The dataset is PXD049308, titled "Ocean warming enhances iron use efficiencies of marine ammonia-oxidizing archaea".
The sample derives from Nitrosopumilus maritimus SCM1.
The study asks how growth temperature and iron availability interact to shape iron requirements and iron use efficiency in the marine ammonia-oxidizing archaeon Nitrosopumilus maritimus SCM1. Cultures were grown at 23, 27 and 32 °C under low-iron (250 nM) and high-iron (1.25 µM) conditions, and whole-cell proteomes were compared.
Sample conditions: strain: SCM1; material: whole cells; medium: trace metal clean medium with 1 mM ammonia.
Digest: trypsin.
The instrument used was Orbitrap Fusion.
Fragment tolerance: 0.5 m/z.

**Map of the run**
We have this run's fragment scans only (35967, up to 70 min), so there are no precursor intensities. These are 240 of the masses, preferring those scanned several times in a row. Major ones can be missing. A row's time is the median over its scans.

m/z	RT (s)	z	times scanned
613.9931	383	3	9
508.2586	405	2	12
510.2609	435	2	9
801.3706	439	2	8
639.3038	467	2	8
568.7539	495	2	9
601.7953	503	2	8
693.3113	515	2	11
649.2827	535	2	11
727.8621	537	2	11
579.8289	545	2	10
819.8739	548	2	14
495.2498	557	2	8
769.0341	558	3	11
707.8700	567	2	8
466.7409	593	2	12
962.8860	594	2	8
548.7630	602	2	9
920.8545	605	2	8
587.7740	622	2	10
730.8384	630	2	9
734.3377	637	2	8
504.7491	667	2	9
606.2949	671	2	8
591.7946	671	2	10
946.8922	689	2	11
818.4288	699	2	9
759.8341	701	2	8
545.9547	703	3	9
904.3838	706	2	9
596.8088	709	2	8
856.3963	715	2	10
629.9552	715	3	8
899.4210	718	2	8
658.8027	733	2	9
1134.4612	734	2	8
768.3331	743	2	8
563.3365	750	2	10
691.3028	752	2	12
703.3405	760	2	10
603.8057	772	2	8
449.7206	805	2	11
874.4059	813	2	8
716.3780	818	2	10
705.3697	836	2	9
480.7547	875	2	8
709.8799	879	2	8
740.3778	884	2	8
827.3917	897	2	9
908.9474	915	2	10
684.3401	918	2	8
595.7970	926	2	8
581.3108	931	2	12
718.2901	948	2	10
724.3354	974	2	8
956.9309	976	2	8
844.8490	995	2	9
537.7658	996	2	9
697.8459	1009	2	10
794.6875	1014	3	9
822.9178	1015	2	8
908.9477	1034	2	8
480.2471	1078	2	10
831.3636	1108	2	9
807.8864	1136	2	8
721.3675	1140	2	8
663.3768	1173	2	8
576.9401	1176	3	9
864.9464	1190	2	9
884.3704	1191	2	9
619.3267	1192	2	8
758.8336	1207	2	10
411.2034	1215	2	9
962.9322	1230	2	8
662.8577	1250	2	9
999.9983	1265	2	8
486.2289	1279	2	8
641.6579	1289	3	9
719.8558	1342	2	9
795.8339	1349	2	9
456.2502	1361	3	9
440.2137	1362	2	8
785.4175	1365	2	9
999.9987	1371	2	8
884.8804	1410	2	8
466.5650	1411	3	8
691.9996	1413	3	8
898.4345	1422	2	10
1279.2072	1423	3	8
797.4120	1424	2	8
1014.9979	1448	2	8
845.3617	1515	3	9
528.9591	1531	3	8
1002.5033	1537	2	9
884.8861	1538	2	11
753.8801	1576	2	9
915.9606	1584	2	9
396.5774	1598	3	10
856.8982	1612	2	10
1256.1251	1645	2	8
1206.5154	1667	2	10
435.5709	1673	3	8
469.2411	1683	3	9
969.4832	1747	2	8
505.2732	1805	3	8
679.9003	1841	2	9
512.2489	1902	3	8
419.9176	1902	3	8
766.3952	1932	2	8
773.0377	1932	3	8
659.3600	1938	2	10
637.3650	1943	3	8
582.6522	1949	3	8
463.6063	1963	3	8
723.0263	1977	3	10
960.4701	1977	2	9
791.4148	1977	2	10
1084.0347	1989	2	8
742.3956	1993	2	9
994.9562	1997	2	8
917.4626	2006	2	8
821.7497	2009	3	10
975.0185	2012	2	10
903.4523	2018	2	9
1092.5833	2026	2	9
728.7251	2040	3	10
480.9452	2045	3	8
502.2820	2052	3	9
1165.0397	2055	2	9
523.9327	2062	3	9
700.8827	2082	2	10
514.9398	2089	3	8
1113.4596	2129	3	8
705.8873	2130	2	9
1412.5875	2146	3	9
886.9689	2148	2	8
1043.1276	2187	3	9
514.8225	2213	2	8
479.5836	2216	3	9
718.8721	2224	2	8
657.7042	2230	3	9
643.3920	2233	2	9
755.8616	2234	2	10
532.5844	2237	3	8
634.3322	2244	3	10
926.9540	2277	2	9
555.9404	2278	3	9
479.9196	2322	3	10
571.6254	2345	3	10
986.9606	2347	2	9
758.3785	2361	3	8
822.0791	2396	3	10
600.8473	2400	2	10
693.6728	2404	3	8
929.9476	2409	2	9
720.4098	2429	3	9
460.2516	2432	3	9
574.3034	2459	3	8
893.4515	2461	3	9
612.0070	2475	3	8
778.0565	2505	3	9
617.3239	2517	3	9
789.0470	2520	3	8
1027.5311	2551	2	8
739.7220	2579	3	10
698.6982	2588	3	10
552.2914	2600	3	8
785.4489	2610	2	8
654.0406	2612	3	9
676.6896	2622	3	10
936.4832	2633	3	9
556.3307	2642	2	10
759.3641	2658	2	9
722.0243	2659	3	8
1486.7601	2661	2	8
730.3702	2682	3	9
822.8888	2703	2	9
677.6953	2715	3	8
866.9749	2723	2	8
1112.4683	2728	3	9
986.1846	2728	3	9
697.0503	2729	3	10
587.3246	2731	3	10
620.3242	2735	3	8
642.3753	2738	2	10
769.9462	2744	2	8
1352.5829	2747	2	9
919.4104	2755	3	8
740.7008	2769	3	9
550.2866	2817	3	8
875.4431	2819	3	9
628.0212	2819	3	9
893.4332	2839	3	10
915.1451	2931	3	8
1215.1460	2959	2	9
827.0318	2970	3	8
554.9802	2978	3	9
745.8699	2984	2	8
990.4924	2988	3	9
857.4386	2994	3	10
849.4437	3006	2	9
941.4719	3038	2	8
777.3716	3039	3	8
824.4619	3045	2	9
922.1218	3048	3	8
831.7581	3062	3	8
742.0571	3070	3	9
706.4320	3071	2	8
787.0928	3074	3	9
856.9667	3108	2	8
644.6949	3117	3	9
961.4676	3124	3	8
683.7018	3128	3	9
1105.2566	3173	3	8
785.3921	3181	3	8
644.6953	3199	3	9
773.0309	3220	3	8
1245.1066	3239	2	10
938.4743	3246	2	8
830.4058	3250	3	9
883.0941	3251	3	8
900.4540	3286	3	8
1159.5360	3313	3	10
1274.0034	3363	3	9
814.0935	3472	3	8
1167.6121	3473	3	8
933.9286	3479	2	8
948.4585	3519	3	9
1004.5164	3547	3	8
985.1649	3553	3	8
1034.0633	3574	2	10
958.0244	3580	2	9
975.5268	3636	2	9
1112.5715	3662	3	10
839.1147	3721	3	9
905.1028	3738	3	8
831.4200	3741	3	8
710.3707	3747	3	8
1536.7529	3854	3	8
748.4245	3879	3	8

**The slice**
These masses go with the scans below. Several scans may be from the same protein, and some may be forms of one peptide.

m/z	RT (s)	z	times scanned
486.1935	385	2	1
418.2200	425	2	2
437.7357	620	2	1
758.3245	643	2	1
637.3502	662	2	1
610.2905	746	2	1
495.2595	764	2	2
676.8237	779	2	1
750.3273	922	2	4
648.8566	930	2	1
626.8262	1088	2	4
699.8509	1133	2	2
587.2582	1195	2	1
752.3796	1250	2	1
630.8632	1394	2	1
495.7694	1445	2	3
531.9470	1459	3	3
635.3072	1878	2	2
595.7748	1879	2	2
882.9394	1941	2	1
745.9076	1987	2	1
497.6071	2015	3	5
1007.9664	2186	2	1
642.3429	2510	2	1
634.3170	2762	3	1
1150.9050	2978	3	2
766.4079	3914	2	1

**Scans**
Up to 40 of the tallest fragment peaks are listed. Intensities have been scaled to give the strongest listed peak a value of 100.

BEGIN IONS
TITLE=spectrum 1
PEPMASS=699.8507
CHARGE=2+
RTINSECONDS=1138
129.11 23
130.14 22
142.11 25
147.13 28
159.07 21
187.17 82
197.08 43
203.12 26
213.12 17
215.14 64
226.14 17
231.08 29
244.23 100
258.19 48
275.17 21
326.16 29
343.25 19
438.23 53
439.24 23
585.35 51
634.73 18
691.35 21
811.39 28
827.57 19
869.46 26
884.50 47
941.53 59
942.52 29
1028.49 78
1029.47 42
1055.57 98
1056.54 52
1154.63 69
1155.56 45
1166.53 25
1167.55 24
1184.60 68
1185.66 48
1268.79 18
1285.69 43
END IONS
Best candidate: ITENGGEIFYQK, 99%
Peak labels: 147.13 [y1], 275.17 [y2], 438.23 [y3], 585.35 [y4], 827.57 [y6], 884.50 [y7], 941.53 [y8], 1055.57 [y9], 1184.60 [y10], 1285.69 [y11], 215.14 [b2], 129.11 [y1-H2O], 258.19 [y2-NH3], 1166.53 [y10-H2O], 197.08 [b2-H2O], 326.16 [b3-H2O], 187.17 [a2], 942.52 [y8+i], 1056.54 [y9+i], 1185.66 [y10+i]

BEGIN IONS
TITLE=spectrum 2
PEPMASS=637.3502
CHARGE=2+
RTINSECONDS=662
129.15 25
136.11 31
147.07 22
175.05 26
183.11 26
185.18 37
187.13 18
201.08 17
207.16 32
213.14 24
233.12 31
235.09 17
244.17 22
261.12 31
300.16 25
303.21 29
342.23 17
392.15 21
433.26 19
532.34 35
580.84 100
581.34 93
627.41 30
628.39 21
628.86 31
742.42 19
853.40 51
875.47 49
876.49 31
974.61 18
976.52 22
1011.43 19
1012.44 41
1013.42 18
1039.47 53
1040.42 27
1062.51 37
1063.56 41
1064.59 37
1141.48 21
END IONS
Best candidate: LPSAYDNRPLK, 99%
Peak labels: 147.07 [y1], 627.41 [y5], 742.42 [y6], 976.52 [y8], 1063.56 [y9], 580.84 [y10(2+)], 129.15 [y1-H2O], 183.11 [a2], 532.34 [b5 or y9(2+)], 136.11 [imm. Y]

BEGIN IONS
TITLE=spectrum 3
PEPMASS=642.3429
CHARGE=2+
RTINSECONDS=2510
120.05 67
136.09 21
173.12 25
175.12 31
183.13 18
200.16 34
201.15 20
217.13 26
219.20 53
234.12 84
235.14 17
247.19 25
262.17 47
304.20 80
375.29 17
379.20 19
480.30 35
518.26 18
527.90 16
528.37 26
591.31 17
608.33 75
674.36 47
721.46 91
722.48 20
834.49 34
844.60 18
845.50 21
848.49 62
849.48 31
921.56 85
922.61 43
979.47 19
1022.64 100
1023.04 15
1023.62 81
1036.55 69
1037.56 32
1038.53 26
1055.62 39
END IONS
Best candidate: NFTSLIQTFGR, 99%
Peak labels: 175.12 [y1], 379.20 [y3], 480.30 [y4], 608.33 [y5], 721.46 [y6], 834.49 [y7], 921.56 [y8], 1022.64 [y9], 262.17 [b2], 591.31 [y5-NH3], 234.12 [a2], 120.05 [imm. F], 722.48 [y6+i], 922.61 [y8+i]

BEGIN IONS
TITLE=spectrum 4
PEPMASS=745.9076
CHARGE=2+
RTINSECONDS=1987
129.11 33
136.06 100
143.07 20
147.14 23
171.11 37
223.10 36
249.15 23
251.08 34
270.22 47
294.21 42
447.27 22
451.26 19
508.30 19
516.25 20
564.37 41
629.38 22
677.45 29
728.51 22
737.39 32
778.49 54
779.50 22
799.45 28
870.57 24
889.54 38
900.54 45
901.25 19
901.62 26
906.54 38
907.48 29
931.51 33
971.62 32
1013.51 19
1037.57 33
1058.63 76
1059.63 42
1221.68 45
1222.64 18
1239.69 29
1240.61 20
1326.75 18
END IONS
Best candidate: GVLYSTAAVITHMK, 98%
Peak labels: 147.14 [y1], 516.25 [y4], 629.38 [y5], 728.51 [y6], 799.45 [y7], 870.57 [y8], 971.62 [y9], 1058.63 [y10], 1221.68 [y11], 270.22 [b3], 1326.75 [b13-H2O], 129.11 [a2], 136.06 [imm. Y], 1059.63 [y10+i], 1222.64 [y11+i]

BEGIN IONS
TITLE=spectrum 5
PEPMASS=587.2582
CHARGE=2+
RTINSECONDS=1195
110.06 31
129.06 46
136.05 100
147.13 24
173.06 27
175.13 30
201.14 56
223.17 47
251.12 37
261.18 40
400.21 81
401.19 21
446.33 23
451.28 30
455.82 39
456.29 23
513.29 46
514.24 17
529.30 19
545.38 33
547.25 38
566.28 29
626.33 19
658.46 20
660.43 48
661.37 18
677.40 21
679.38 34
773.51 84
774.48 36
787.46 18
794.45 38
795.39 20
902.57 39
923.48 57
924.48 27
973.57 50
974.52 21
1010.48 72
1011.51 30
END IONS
Best candidate: YSEDLDFER, 99%
Peak labels: 175.13 [y1], 451.28 [y3], 566.28 [y4], 679.38 [y5], 794.45 [y6], 923.48 [y7], 1010.48 [y8], 251.12 [b2], 223.17 [a2], 795.39 [y6+i], 924.48 [y7+i], 1011.51 [y8+i]

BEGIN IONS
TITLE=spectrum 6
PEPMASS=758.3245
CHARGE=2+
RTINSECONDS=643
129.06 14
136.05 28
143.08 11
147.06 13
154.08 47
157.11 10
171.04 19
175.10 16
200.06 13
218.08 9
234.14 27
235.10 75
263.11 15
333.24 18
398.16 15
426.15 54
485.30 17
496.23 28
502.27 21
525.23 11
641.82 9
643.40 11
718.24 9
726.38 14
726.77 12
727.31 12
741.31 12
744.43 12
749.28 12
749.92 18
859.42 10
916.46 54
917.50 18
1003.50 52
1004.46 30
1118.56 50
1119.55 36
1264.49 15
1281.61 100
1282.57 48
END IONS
Best candidate: SM(ox)YDSGDNQDLVR, 99%
Peak labels: 175.10 [y1], 502.27 [y4], 744.43 [y6], 859.42 [y7], 916.46 [y8], 1003.50 [y9], 1118.56 [y10], 1281.61 [y11], 235.10 [b2], 398.16 [b3], 157.11 [y1-H2O], 485.30 [y4-NH3], 726.38 [y6-H2O], 1264.49 [y11-NH3], 218.08 [b2-NH3], 749.28 [precursor-H2O(2+)], 136.05 [imm. Y], 917.50 [y8+i], 1004.46 [y9+i], 1119.55 [y10+i], 1282.57 [y11+i]

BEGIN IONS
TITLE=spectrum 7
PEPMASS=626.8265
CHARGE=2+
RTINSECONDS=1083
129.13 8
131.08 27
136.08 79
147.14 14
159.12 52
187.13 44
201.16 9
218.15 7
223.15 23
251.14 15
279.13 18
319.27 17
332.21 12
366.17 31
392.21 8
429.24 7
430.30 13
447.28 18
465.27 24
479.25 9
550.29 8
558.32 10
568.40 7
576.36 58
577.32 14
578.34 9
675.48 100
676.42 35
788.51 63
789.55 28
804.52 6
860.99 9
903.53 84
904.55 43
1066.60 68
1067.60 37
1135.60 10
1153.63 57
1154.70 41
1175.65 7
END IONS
Best candidate: VSYDIVEQTAK, 99%
Peak labels: 147.14 [y1], 218.15 [y2], 319.27 [y3], 576.36 [y5], 675.48 [y6], 788.51 [y7], 903.53 [y8], 1066.60 [y9], 1153.63 [y10], 187.13 [b2], 465.27 [b4], 578.34 [b5], 129.13 [y1-H2O], 201.16 [y2-NH3], 429.24 [y4-H2O], 430.30 [y4-NH3], 558.32 [y5-H2O], 1135.60 [y10-H2O], 568.40 [y10-H2O(2+)], 332.21 [b3-H2O], 159.12 [a2], 550.29 [a5], 447.28 [y4 or b4-H2O], 136.08 [imm. Y], 577.32 [y5+i], 676.42 [y6+i], 789.55 [y7+i], 904.55 [y8+i], 1067.60 [y9+i], 1154.70 [y10+i]

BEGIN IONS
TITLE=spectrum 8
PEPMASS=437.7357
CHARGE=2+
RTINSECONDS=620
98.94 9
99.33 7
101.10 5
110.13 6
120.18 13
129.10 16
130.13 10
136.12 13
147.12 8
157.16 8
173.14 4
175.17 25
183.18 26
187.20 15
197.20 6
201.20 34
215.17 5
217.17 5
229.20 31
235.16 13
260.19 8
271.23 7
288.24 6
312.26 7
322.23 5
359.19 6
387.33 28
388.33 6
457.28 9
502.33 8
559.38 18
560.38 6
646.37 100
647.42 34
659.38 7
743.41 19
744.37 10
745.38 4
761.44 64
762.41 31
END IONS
Best candidate: LDSGDVIR, 99%
Peak labels: 175.17 [y1], 387.33 [y3], 502.33 [y4], 559.38 [y5], 646.37 [y6], 761.44 [y7], 229.20 [b2], 157.16 [y1-H2O], 743.41 [y7-H2O], 201.20 [a2], 388.33 [y3+i], 560.38 [y5+i], 647.42 [y6+i], 762.41 [y7+i]

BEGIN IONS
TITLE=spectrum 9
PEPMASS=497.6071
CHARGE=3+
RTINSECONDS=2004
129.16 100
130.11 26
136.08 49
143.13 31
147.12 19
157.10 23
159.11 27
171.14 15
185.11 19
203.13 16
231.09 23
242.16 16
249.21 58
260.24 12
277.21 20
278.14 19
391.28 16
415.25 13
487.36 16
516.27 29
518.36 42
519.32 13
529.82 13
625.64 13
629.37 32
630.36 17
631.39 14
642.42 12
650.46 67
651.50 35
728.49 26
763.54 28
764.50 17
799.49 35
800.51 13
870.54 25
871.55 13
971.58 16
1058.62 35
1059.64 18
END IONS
The same neutral mass as scan 4, at another charge and at about the same time. Shared peaks include scan 4's y1, y4, y5, y6, y7, y8, y9 and y10.
Best candidate: GVLYSTAAVITHMK, 99%
Peak labels: 147.12 [y1], 278.14 [y2], 415.25 [y3], 516.27 [y4], 629.37 [y5], 728.49 [y6], 799.49 [y7], 870.54 [y8], 971.58 [y9], 1058.62 [y10], 157.10 [b2], 763.54 [b8], 260.24 [y2-H2O], 391.28 [y7-H2O(2+)], 242.16 [a3], 129.16 [a2 or y1-H2O], 529.82 [y10(2+) or b11-H2O(2+)], 136.08 [imm. Y], 630.36 [y5+i], 764.50 [b8+i], 800.51 [y7+i], 871.55 [y8+i], 1059.64 [y10+i]

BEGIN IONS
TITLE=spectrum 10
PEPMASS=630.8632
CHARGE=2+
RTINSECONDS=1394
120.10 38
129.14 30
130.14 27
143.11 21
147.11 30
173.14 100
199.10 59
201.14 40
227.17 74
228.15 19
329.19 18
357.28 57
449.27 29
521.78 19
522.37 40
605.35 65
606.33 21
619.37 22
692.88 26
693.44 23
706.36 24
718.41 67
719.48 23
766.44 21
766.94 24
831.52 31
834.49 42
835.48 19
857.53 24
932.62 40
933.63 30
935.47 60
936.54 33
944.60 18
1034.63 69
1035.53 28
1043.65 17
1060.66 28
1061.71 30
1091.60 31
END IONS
Best candidate: TVQTLLGVTGSGK, 99%
Peak labels: 147.11 [y1], 449.27 [y5], 605.35 [y7], 718.41 [y8], 831.52 [y9], 932.62 [y10], 1060.66 [y11], 201.14 [b2], 329.19 [b3], 129.14 [y1-H2O], 1043.65 [y11-NH3], 521.78 [y11-H2O(2+)], 173.14 [a2], 606.33 [y7+i], 719.48 [y8+i], 933.63 [y10+i]

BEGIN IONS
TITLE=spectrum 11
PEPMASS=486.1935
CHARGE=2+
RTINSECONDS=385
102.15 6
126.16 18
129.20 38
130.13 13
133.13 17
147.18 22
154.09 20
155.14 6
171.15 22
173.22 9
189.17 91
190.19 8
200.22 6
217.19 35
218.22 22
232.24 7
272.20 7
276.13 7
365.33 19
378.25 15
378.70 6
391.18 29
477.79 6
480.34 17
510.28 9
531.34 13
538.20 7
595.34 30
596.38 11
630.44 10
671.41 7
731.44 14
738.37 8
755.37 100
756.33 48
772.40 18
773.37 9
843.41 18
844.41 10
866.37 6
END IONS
Best candidate: SEC(cam)DDFAK, 99%
Peak labels: 147.18 [y1], 218.22 [y2], 365.33 [y3], 480.34 [y4], 595.34 [y5], 755.37 [y6], 378.25 [y6(2+)], 217.19 [b2], 129.20 [y1-H2O], 200.22 [y2-H2O], 738.37 [y6-NH3], 866.37 [y7-H2O], 189.17 [a2], 596.38 [y5+i], 756.33 [y6+i]

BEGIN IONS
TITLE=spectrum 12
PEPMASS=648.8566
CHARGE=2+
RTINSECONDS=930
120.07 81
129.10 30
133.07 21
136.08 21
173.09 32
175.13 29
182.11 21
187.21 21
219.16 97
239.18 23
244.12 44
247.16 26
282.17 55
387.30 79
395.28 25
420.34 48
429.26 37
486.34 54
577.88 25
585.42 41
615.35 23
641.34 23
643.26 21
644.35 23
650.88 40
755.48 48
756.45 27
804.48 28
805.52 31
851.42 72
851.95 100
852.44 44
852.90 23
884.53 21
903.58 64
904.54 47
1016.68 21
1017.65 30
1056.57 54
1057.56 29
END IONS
Best candidate: SGHIVNLSSVAGR, 90%
Peak labels: 175.13 [y1], 282.17 [b3], 395.28 [b4], 884.53 [y9-H2O]

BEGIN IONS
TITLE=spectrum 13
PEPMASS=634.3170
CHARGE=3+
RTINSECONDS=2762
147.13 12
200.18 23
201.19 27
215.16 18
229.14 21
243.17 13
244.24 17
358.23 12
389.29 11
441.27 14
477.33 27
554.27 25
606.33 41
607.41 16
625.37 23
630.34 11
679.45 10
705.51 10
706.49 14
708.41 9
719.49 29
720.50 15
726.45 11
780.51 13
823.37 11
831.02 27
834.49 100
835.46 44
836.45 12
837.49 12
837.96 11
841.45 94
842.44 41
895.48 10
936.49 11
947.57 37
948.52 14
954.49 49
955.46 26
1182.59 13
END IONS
Best candidate: STHDIATDIIDLEAQMK, 99%
Peak labels: 147.13 [y1], 477.33 [y4], 606.33 [y5], 719.49 [y6], 834.49 [y7], 947.57 [y8], 441.27 [b4], 554.27 [b5], 625.37 [b6], 726.45 [b7], 841.45 [b8], 954.49 [b9], 1182.59 [b11], 389.29 [y3-NH3], 708.41 [b7-H2O], 936.49 [b9-H2O], 607.41 [y5+i], 720.50 [y6+i], 835.46 [y7+i], 842.44 [b8+i], 948.52 [y8+i], 955.46 [b9+i]

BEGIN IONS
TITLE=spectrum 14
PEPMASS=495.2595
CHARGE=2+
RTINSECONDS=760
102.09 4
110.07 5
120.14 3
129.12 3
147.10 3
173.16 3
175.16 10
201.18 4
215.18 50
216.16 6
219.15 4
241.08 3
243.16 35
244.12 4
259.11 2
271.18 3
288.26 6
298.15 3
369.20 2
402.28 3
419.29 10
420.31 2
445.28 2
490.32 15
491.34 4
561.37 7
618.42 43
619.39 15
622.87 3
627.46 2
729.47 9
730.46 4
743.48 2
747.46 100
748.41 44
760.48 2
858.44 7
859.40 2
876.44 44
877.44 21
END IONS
Best candidate: IEEGAAMIR, 99%
Peak labels: 175.16 [y1], 288.26 [y2], 419.29 [y3], 490.32 [y4], 561.37 [y5], 618.42 [y6], 747.46 [y7], 876.44 [y8], 243.16 [b2], 271.18 [y2-NH3], 402.28 [y3-NH3], 729.47 [y7-H2O], 858.44 [y8-H2O], 215.18 [a2], 420.31 [y3+i], 491.34 [y4+i], 619.39 [y6+i], 748.41 [y7+i], 877.44 [y8+i]

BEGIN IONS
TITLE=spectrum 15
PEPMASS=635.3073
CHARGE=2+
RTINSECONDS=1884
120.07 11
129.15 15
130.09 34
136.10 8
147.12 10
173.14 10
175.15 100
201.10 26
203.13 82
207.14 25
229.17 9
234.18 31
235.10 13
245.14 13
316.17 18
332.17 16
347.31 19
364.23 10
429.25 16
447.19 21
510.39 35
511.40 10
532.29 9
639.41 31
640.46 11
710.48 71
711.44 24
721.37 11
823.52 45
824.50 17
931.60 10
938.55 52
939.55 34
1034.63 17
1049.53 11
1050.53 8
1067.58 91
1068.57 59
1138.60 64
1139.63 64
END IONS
Best candidate: MAEDLAEYLSK, 99%
Peak labels: 147.12 [y1], 234.18 [y2], 347.31 [y3], 510.39 [y4], 639.41 [y5], 710.48 [y6], 823.52 [y7], 938.55 [y8], 1067.58 [y9], 1138.60 [y10], 203.13 [b2], 332.17 [b3], 447.19 [b4], 129.15 [y1-H2O], 1049.53 [y9-H2O], 429.25 [b4-H2O], 175.15 [a2], 532.29 [a5], 136.10 [imm. Y], 511.40 [y4+i], 640.46 [y5+i], 711.44 [y6+i], 824.50 [y7+i], 939.55 [y8+i], 1068.57 [y9+i]

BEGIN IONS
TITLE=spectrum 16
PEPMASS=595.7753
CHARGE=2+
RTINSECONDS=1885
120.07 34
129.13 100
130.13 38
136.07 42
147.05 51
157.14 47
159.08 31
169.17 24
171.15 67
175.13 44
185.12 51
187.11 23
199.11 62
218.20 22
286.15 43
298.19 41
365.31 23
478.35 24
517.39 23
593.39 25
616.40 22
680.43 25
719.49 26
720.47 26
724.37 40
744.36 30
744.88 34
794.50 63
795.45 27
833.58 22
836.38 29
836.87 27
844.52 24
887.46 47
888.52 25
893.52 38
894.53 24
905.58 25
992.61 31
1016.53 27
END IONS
Best candidate: SSEYMDIFAK, 99%
Peak labels: 218.20 [y2], 365.31 [y3], 478.35 [y4], 593.39 [y5], 724.37 [y6], 887.46 [y7], 1016.53 [y8], 175.13 [b2], 129.13 [y1-H2O], 157.14 [b2-H2O], 286.15 [b3-H2O], 147.05 [y1 or a2], 120.07 [imm. F], 136.07 [imm. Y], 888.52 [y7+i]

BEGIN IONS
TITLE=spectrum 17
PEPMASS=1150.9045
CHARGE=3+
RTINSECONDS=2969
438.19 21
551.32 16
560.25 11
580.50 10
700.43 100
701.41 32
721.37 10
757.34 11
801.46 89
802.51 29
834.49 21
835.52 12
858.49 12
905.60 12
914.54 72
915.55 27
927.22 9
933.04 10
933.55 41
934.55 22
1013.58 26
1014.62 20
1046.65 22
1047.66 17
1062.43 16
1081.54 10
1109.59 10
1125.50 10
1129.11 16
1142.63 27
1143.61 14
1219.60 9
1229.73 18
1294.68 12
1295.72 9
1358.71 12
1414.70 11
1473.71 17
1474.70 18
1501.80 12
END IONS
Best candidate: IGHVNEALVLQETDVDMIDESEVLTPADELR, 90%
Peak labels: 700.43 [y6], 801.46 [y7], 914.54 [y8], 1013.58 [y9], 1142.63 [y10], 1229.73 [y11], 1358.71 [y12], 1473.71 [y13], 721.37 [b7], 834.49 [b8], 933.55 [b9], 1046.65 [b10], 933.04 [b17(2+)], 1219.60 [b22(2+)], 1501.80 [b14-H2O], 858.49 [b16-H2O(2+)], 905.60 [a9], 701.41 [y6+i], 802.51 [y7+i], 835.52 [b8+i], 934.55 [b9+i], 1014.62 [y9+i], 1047.66 [b10+i], 1143.61 [y10+i], 1474.70 [y13+i]

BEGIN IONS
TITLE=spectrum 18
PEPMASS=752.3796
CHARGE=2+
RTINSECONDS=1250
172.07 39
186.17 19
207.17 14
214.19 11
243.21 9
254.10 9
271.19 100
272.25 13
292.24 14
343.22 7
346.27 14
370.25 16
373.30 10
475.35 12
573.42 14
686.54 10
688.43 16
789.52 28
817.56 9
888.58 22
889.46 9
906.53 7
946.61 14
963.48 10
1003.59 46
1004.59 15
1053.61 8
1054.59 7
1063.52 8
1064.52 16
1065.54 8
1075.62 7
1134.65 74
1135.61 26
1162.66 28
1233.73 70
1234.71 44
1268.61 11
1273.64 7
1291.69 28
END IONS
Best candidate: NGVVMDVTNVEQAK, 99%
Peak labels: 346.27 [y3], 475.35 [y4], 688.43 [y6], 789.52 [y7], 888.58 [y8], 1003.59 [y9], 1134.65 [y10], 1233.73 [y11], 172.07 [b2], 271.19 [b3], 370.25 [b4], 686.54 [y13-H2O(2+)], 254.10 [b3-NH3], 1268.61 [b12-H2O], 243.21 [a3], 889.46 [y8+i], 1004.59 [y9+i], 1135.61 [y10+i], 1234.71 [y11+i]

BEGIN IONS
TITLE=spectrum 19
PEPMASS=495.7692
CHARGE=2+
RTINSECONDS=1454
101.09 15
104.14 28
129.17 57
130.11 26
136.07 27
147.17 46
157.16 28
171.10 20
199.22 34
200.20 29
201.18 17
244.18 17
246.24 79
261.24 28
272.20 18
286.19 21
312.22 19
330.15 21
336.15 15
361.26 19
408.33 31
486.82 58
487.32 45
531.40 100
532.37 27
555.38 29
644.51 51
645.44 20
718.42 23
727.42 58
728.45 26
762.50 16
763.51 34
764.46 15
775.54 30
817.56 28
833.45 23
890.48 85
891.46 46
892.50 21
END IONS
Best candidate: QSMLGLDVK, 99%
Peak labels: 147.17 [y1], 246.24 [y2], 361.26 [y3], 531.40 [y5], 644.51 [y6], 775.54 [y7], 129.17 [y1-H2O], 199.22 [b2-NH3], 330.15 [b3-NH3], 727.42 [b7-H2O], 101.09 [a1], 486.82 [precursor-H2O(2+)], 104.14 [imm. M], 532.37 [y5+i], 645.44 [y6+i], 728.45 [b7-H2O+i]

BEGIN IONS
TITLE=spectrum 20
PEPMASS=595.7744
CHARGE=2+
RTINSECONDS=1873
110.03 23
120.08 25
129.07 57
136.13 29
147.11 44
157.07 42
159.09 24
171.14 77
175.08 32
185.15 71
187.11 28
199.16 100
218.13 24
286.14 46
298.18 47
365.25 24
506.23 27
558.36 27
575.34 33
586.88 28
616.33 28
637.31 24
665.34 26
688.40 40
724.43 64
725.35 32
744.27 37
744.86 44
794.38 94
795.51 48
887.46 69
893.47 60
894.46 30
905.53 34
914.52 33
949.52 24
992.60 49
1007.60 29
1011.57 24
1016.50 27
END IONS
The same precursor as scan 16 and at about the same time. Shared peaks include scan 16's b2, y2, y3, y6, y7 and y8.
Best candidate: SSEYMDIFAK, 99%
Peak labels: 218.13 [y2], 365.25 [y3], 724.43 [y6], 887.46 [y7], 1016.50 [y8], 175.08 [b2], 129.07 [y1-H2O], 157.07 [b2-H2O], 286.14 [b3-H2O], 147.11 [y1 or a2], 586.88 [precursor-H2O(2+)], 120.08 [imm. F], 136.13 [imm. Y], 725.35 [y6+i]

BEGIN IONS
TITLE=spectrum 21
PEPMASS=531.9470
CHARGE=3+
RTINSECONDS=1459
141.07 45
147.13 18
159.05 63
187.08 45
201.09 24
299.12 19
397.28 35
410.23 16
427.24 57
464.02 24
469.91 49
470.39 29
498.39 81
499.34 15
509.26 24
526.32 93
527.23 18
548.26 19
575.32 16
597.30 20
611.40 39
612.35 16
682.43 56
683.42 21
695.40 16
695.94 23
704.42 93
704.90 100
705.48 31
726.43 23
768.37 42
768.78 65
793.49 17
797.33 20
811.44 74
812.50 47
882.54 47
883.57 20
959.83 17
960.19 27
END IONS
Best candidate: GEPGTGNVAEAITHIK, 99%
Peak labels: 147.13 [y1], 397.28 [y3], 498.39 [y4], 611.40 [y5], 682.43 [y6], 811.44 [y7], 882.54 [y8], 548.26 [y10(2+)], 704.42 [y14(2+)], 469.91 [y14(3+)], 768.78 [y15(2+)], 187.08 [b2], 793.49 [y7-H2O], 159.05 [a2], 695.40 [y14-H2O(2+) or b8-NH3], 526.32 [precursor-H2O(3+)], 499.34 [y4+i], 612.35 [y5+i], 683.42 [y6+i], 812.50 [y7+i], 883.57 [y8+i]

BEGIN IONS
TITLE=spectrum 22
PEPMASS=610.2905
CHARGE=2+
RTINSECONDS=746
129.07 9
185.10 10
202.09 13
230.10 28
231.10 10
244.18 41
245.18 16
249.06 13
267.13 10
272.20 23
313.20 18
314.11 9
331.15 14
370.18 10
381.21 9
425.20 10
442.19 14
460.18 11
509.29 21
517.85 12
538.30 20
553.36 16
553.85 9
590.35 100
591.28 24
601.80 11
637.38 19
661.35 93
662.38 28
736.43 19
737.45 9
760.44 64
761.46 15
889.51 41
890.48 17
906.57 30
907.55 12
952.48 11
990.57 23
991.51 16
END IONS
Best candidate: NDTEVAPGNFR, 99%
Peak labels: 590.35 [y5], 661.35 [y6], 760.44 [y7], 889.51 [y8], 990.57 [y9], 553.36 [y10(2+)], 230.10 [b2], 331.15 [b3], 460.18 [b4], 313.20 [b3-H2O], 442.19 [b4-H2O], 202.09 [a2], 591.28 [y5+i], 662.38 [y6+i], 761.46 [y7+i], 890.48 [y8+i], 991.51 [y9+i]

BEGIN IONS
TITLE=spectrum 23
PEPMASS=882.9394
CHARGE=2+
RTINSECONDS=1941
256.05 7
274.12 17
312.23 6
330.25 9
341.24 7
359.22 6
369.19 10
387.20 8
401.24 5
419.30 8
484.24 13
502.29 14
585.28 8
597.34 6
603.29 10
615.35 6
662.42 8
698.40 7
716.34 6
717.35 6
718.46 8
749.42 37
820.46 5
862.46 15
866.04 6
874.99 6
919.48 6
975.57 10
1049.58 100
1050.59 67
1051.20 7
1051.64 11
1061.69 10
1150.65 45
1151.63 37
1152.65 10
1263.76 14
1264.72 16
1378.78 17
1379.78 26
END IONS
Best candidate: GDTIDITPAYSEDLVR, 99%
Peak labels: 718.46 [y6], 1049.58 [y9], 1150.65 [y10], 1263.76 [y11], 1378.78 [y12], 615.35 [b6], 716.34 [b7], 484.24 [b5-H2O], 597.34 [b6-H2O], 698.40 [b7-H2O], 359.22 [a4], 274.12 [b3 or y2], 369.19 [b4-H2O or y3-H2O], 502.29 [b5 or y4], 1050.59 [y9+i], 1151.63 [y10+i]

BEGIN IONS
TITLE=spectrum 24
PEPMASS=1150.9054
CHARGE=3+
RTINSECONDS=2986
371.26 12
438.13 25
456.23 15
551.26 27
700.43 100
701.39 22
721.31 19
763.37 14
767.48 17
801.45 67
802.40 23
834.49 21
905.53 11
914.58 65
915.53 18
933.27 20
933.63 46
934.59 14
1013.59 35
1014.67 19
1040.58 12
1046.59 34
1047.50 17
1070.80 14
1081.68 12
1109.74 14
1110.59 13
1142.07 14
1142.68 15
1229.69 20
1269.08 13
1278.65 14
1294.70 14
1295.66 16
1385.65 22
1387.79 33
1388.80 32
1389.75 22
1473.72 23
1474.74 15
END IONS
Same precursor as scan 17 and at about the same time. The peaks in common include scan 17's b17(2+), y6, y7, y8, y9, y10, y11 and y13.
Best candidate: IGHVNEALVLQETDVDMIDESEVLTPADELR, 90%
Peak labels: 700.43 [y6], 801.45 [y7], 914.58 [y8], 1013.59 [y9], 1142.68 [y10], 1229.69 [y11], 1473.72 [y13], 721.31 [b7], 834.49 [b8], 1046.59 [b10], 933.27 [b17(2+)], 1269.08 [b23(2+)], 1387.79 [b13-NH3], 905.53 [a9], 701.39 [y6+i], 802.40 [y7+i], 1014.67 [y9+i], 1047.50 [b10+i], 1388.80 [b13-NH3+i], 1474.74 [y13+i]

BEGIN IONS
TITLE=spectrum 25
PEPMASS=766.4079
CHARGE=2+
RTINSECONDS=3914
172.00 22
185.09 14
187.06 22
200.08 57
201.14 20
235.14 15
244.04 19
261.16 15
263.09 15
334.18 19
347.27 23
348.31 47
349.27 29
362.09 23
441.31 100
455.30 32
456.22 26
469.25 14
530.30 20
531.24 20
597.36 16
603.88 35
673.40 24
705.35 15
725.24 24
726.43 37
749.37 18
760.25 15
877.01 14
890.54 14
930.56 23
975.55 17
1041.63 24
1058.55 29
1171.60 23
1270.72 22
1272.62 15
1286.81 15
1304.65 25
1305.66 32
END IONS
Best candidate: IAEEAGAVSVMVLDK, 90%
Peak labels: 890.54 [y8], 185.09 [b2], 1058.55 [b11], 1270.72 [b13], 244.04 [y2-H2O]

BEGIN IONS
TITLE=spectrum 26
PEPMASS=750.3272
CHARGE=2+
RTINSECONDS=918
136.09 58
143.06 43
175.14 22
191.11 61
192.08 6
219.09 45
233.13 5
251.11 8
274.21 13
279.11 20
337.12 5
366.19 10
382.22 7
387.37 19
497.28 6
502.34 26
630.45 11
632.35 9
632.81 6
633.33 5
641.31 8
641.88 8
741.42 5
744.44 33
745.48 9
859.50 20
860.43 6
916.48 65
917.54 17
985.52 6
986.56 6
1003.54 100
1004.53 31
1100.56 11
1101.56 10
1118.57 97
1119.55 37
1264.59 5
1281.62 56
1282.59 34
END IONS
Relative to scan 6, the neutral mass is about 15.99 Da lighter. The peaks in common include scan 6's y1, y4, y6, y7, y8, y9, y10 and y11. Shifted by that mass: scan 6's b2 to 219.09, b3 to 382.22.
Best candidate: SMYDSGDNQDLVR, 99%
Peak labels: 175.14 [y1], 274.21 [y2], 387.37 [y3], 502.34 [y4], 630.45 [y5], 744.44 [y6], 859.50 [y7], 916.48 [y8], 1003.54 [y9], 1118.57 [y10], 1281.62 [y11], 219.09 [b2], 382.22 [b3], 497.28 [b4], 641.31 [b6], 985.52 [y9-H2O], 1100.56 [y10-H2O], 1264.59 [y11-NH3], 632.35 [y11-H2O(2+)], 191.11 [a2], 741.42 [precursor-H2O(2+)], 136.09 [imm. Y], 745.48 [y6+i], 860.43 [y7+i], 917.54 [y8+i], 1004.53 [y9+i], 1119.55 [y10+i], 1282.59 [y11+i]

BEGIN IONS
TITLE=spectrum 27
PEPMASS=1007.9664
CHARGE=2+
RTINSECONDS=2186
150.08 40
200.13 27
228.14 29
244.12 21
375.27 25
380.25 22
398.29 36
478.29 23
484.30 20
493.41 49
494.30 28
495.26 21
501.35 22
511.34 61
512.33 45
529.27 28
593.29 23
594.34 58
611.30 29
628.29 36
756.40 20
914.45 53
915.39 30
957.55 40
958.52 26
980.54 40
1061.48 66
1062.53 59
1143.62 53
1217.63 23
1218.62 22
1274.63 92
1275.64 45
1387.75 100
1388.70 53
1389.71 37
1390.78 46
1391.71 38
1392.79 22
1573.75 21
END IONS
Best candidate: NENGNVIMYADTVTQSMK, 90%
Peak labels: 493.41 [y4], 594.34 [y5], 980.54 [y9], 1143.62 [y10], 1274.63 [y11], 1387.75 [y12], 244.12 [b2], 529.27 [b5], 628.29 [b6], 398.29 [b4-NH3], 511.34 [b5-H2O], 611.30 [b6-NH3], 501.35 [a5], 1275.64 [y11+i], 1388.70 [y12+i]

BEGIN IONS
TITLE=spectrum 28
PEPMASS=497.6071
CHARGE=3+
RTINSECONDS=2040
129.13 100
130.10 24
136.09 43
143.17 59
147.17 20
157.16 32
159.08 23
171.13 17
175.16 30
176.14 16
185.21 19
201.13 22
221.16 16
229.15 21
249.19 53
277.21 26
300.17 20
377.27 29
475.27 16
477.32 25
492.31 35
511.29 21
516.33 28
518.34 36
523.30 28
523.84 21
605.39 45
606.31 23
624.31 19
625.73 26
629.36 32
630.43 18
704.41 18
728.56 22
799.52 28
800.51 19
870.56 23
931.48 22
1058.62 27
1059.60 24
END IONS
The same precursor as scan 9. Recurring here: scan 9's b2, y1, y4, y5, y6, y7, y8 and y10.
Best candidate: GVLYSTAAVITHMK, 99%
Peak labels: 147.17 [y1], 516.33 [y4], 629.36 [y5], 728.56 [y6], 799.52 [y7], 870.56 [y8], 1058.62 [y10], 157.16 [b2], 477.32 [y9-H2O(2+)], 129.13 [a2 or y1-H2O], 136.09 [imm. Y], 630.43 [y5+i]

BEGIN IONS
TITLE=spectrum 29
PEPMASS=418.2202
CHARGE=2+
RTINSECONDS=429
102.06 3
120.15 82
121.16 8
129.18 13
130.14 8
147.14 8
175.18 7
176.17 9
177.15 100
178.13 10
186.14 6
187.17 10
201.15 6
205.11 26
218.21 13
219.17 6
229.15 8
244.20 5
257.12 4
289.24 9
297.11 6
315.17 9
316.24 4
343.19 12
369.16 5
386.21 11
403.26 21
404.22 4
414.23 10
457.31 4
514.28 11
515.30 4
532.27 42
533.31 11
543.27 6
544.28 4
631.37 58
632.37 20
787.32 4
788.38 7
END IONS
Best candidate: GFVENAAK, 99%
Peak labels: 147.14 [y1], 218.21 [y2], 289.24 [y3], 403.26 [y4], 532.27 [y5], 631.37 [y6], 205.11 [b2], 129.18 [y1-H2O], 201.15 [y2-NH3], 386.21 [y4-NH3], 514.28 [y5-H2O], 187.17 [b2-H2O], 177.15 [a2], 120.15 [imm. F], 404.22 [y4+i], 533.31 [y5+i], 632.37 [y6+i]

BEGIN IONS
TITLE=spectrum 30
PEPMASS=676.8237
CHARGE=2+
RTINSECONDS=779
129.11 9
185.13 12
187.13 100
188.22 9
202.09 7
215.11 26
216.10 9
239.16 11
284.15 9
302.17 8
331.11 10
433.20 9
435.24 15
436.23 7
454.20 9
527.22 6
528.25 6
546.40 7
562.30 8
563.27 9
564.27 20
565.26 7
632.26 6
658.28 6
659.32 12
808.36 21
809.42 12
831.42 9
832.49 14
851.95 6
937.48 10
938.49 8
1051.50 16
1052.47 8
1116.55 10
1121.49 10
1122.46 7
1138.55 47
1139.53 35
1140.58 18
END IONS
Best candidate: TLSNEMIENSSK, 99%
Peak labels: 435.24 [y4], 564.27 [y5], 808.36 [y7], 937.48 [y8], 1051.50 [y9], 1138.55 [y10], 215.11 [b2], 302.17 [b3], 129.11 [y1-H2O], 546.40 [y5-H2O], 1121.49 [y10-NH3], 284.15 [b3-H2O], 527.22 [b5-H2O], 658.28 [b6-H2O], 187.13 [a2], 659.32 [b6-NH3 or y6-H2O], 565.26 [y5+i], 809.42 [y7+i], 1052.47 [y9+i], 1122.46 [y10-NH3+i], 1139.53 [y10+i]

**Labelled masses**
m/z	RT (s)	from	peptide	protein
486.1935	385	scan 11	SEC(cam)DDFAK	Short-chain dehydrogenase/reductase SDR (A9A3Y2)
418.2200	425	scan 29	GFVENAAK	Short-chain dehydrogenase/reductase SDR (A9A3Y2)
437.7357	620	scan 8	LDSGDVIR	pyridoxal 5'-phosphate synthase (glutamine hydrolyzing) (A9A4S1)
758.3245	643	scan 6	SM(ox)YDSGDNQDLVR	pyridoxal 5'-phosphate synthase (glutamine hydrolyzing) (A9A4S1)
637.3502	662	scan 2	LPSAYDNRPLK	uvrB
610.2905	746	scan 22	NDTEVAPGNFR	uvrB
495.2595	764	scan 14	IEEGAAMIR	pyridoxal 5'-phosphate synthase (glutamine hydrolyzing) (A9A4S1)
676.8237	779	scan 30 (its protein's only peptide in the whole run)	TLSNEMIENSSK	Protein tyrosine phosphatase (A9A198) (rests on one peptide)
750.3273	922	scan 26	SMYDSGDNQDLVR	pyridoxal 5'-phosphate synthase (glutamine hydrolyzing) (A9A4S1)
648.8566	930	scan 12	SGHIVNLSSVAGR	Short-chain dehydrogenase/reductase SDR (A9A3Y2)
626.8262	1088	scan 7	VSYDIVEQTAK	pyridoxal 5'-phosphate synthase (glutamine hydrolyzing) (A9A4S1)
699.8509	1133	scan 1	ITENGGEIFYQK	Short-chain dehydrogenase/reductase SDR (A9A3Y2)
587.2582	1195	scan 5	YSEDLDFER	uvrB
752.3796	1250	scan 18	NGVVMDVTNVEQAK	pyridoxal 5'-phosphate synthase (glutamine hydrolyzing) (A9A4S1)
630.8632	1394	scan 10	TVQTLLGVTGSGK	uvrB
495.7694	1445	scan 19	QSMLGLDVK	pyridoxal 5'-phosphate synthase (glutamine hydrolyzing) (A9A4S1)
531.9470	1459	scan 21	GEPGTGNVAEAITHIK	pyridoxal 5'-phosphate synthase (glutamine hydrolyzing) (A9A4S1)
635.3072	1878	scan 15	MAEDLAEYLSK	uvrB
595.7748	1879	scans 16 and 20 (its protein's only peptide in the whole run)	SSEYMDIFAK	Uncharacterized protein (A9A3I2) (rests on one peptide)
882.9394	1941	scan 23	GDTIDITPAYSEDLVR	uvrB
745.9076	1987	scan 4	GVLYSTAAVITHMK	Short-chain dehydrogenase/reductase SDR (A9A3Y2)
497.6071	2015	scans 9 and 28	GVLYSTAAVITHMK	Short-chain dehydrogenase/reductase SDR (A9A3Y2)
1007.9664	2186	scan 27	NENGNVIMYADTVTQSMK	uvrB
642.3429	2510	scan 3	NFTSLIQTFGR	uvrB
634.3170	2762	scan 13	STHDIATDIIDLEAQMK	uvrB
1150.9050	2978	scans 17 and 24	IGHVNEALVLQETDVDMIDESEVLTPADELR	pyridoxal 5'-phosphate synthase (glutamine hydrolyzing) (A9A4S1)
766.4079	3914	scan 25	IAEEAGAVSVMVLDK	pyridoxal 5'-phosphate synthase (glutamine hydrolyzing) (A9A4S1)

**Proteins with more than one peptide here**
- Scans 1, 4, 9, 11, 12, 28 and 29: 5 peptides of Short-chain dehydrogenase/reductase SDR (Nmar_1786, A9A3Y2). These scans cover residues 48-59, 66-73, 115-128, 132-144 and 202-209 of its 246 residues.
- Scans 2, 3, 5, 10, 13, 15, 22, 23 and 27: 9 peptides of UvrABC system protein B (uvrB, A9A4M3). These scans cover residues 34-46, 185-195, 198-213, 364-374, 453-463, 526-536, 540-557, 602-618 and 620-628 of its 650 residues.
- Scans 6, 7, 8, 14, 17, 18, 19, 21, 24, 25 and 26: 9 peptides of pyridoxal 5'-phosphate synthase (glutamine hydrolyzing) (Nmar_1479, A9A4S1). These scans cover residues 19-26, 41-69, 106-136, 161-169, 172-187, 198-210, 217-227 and 301-309 of its 322 residues.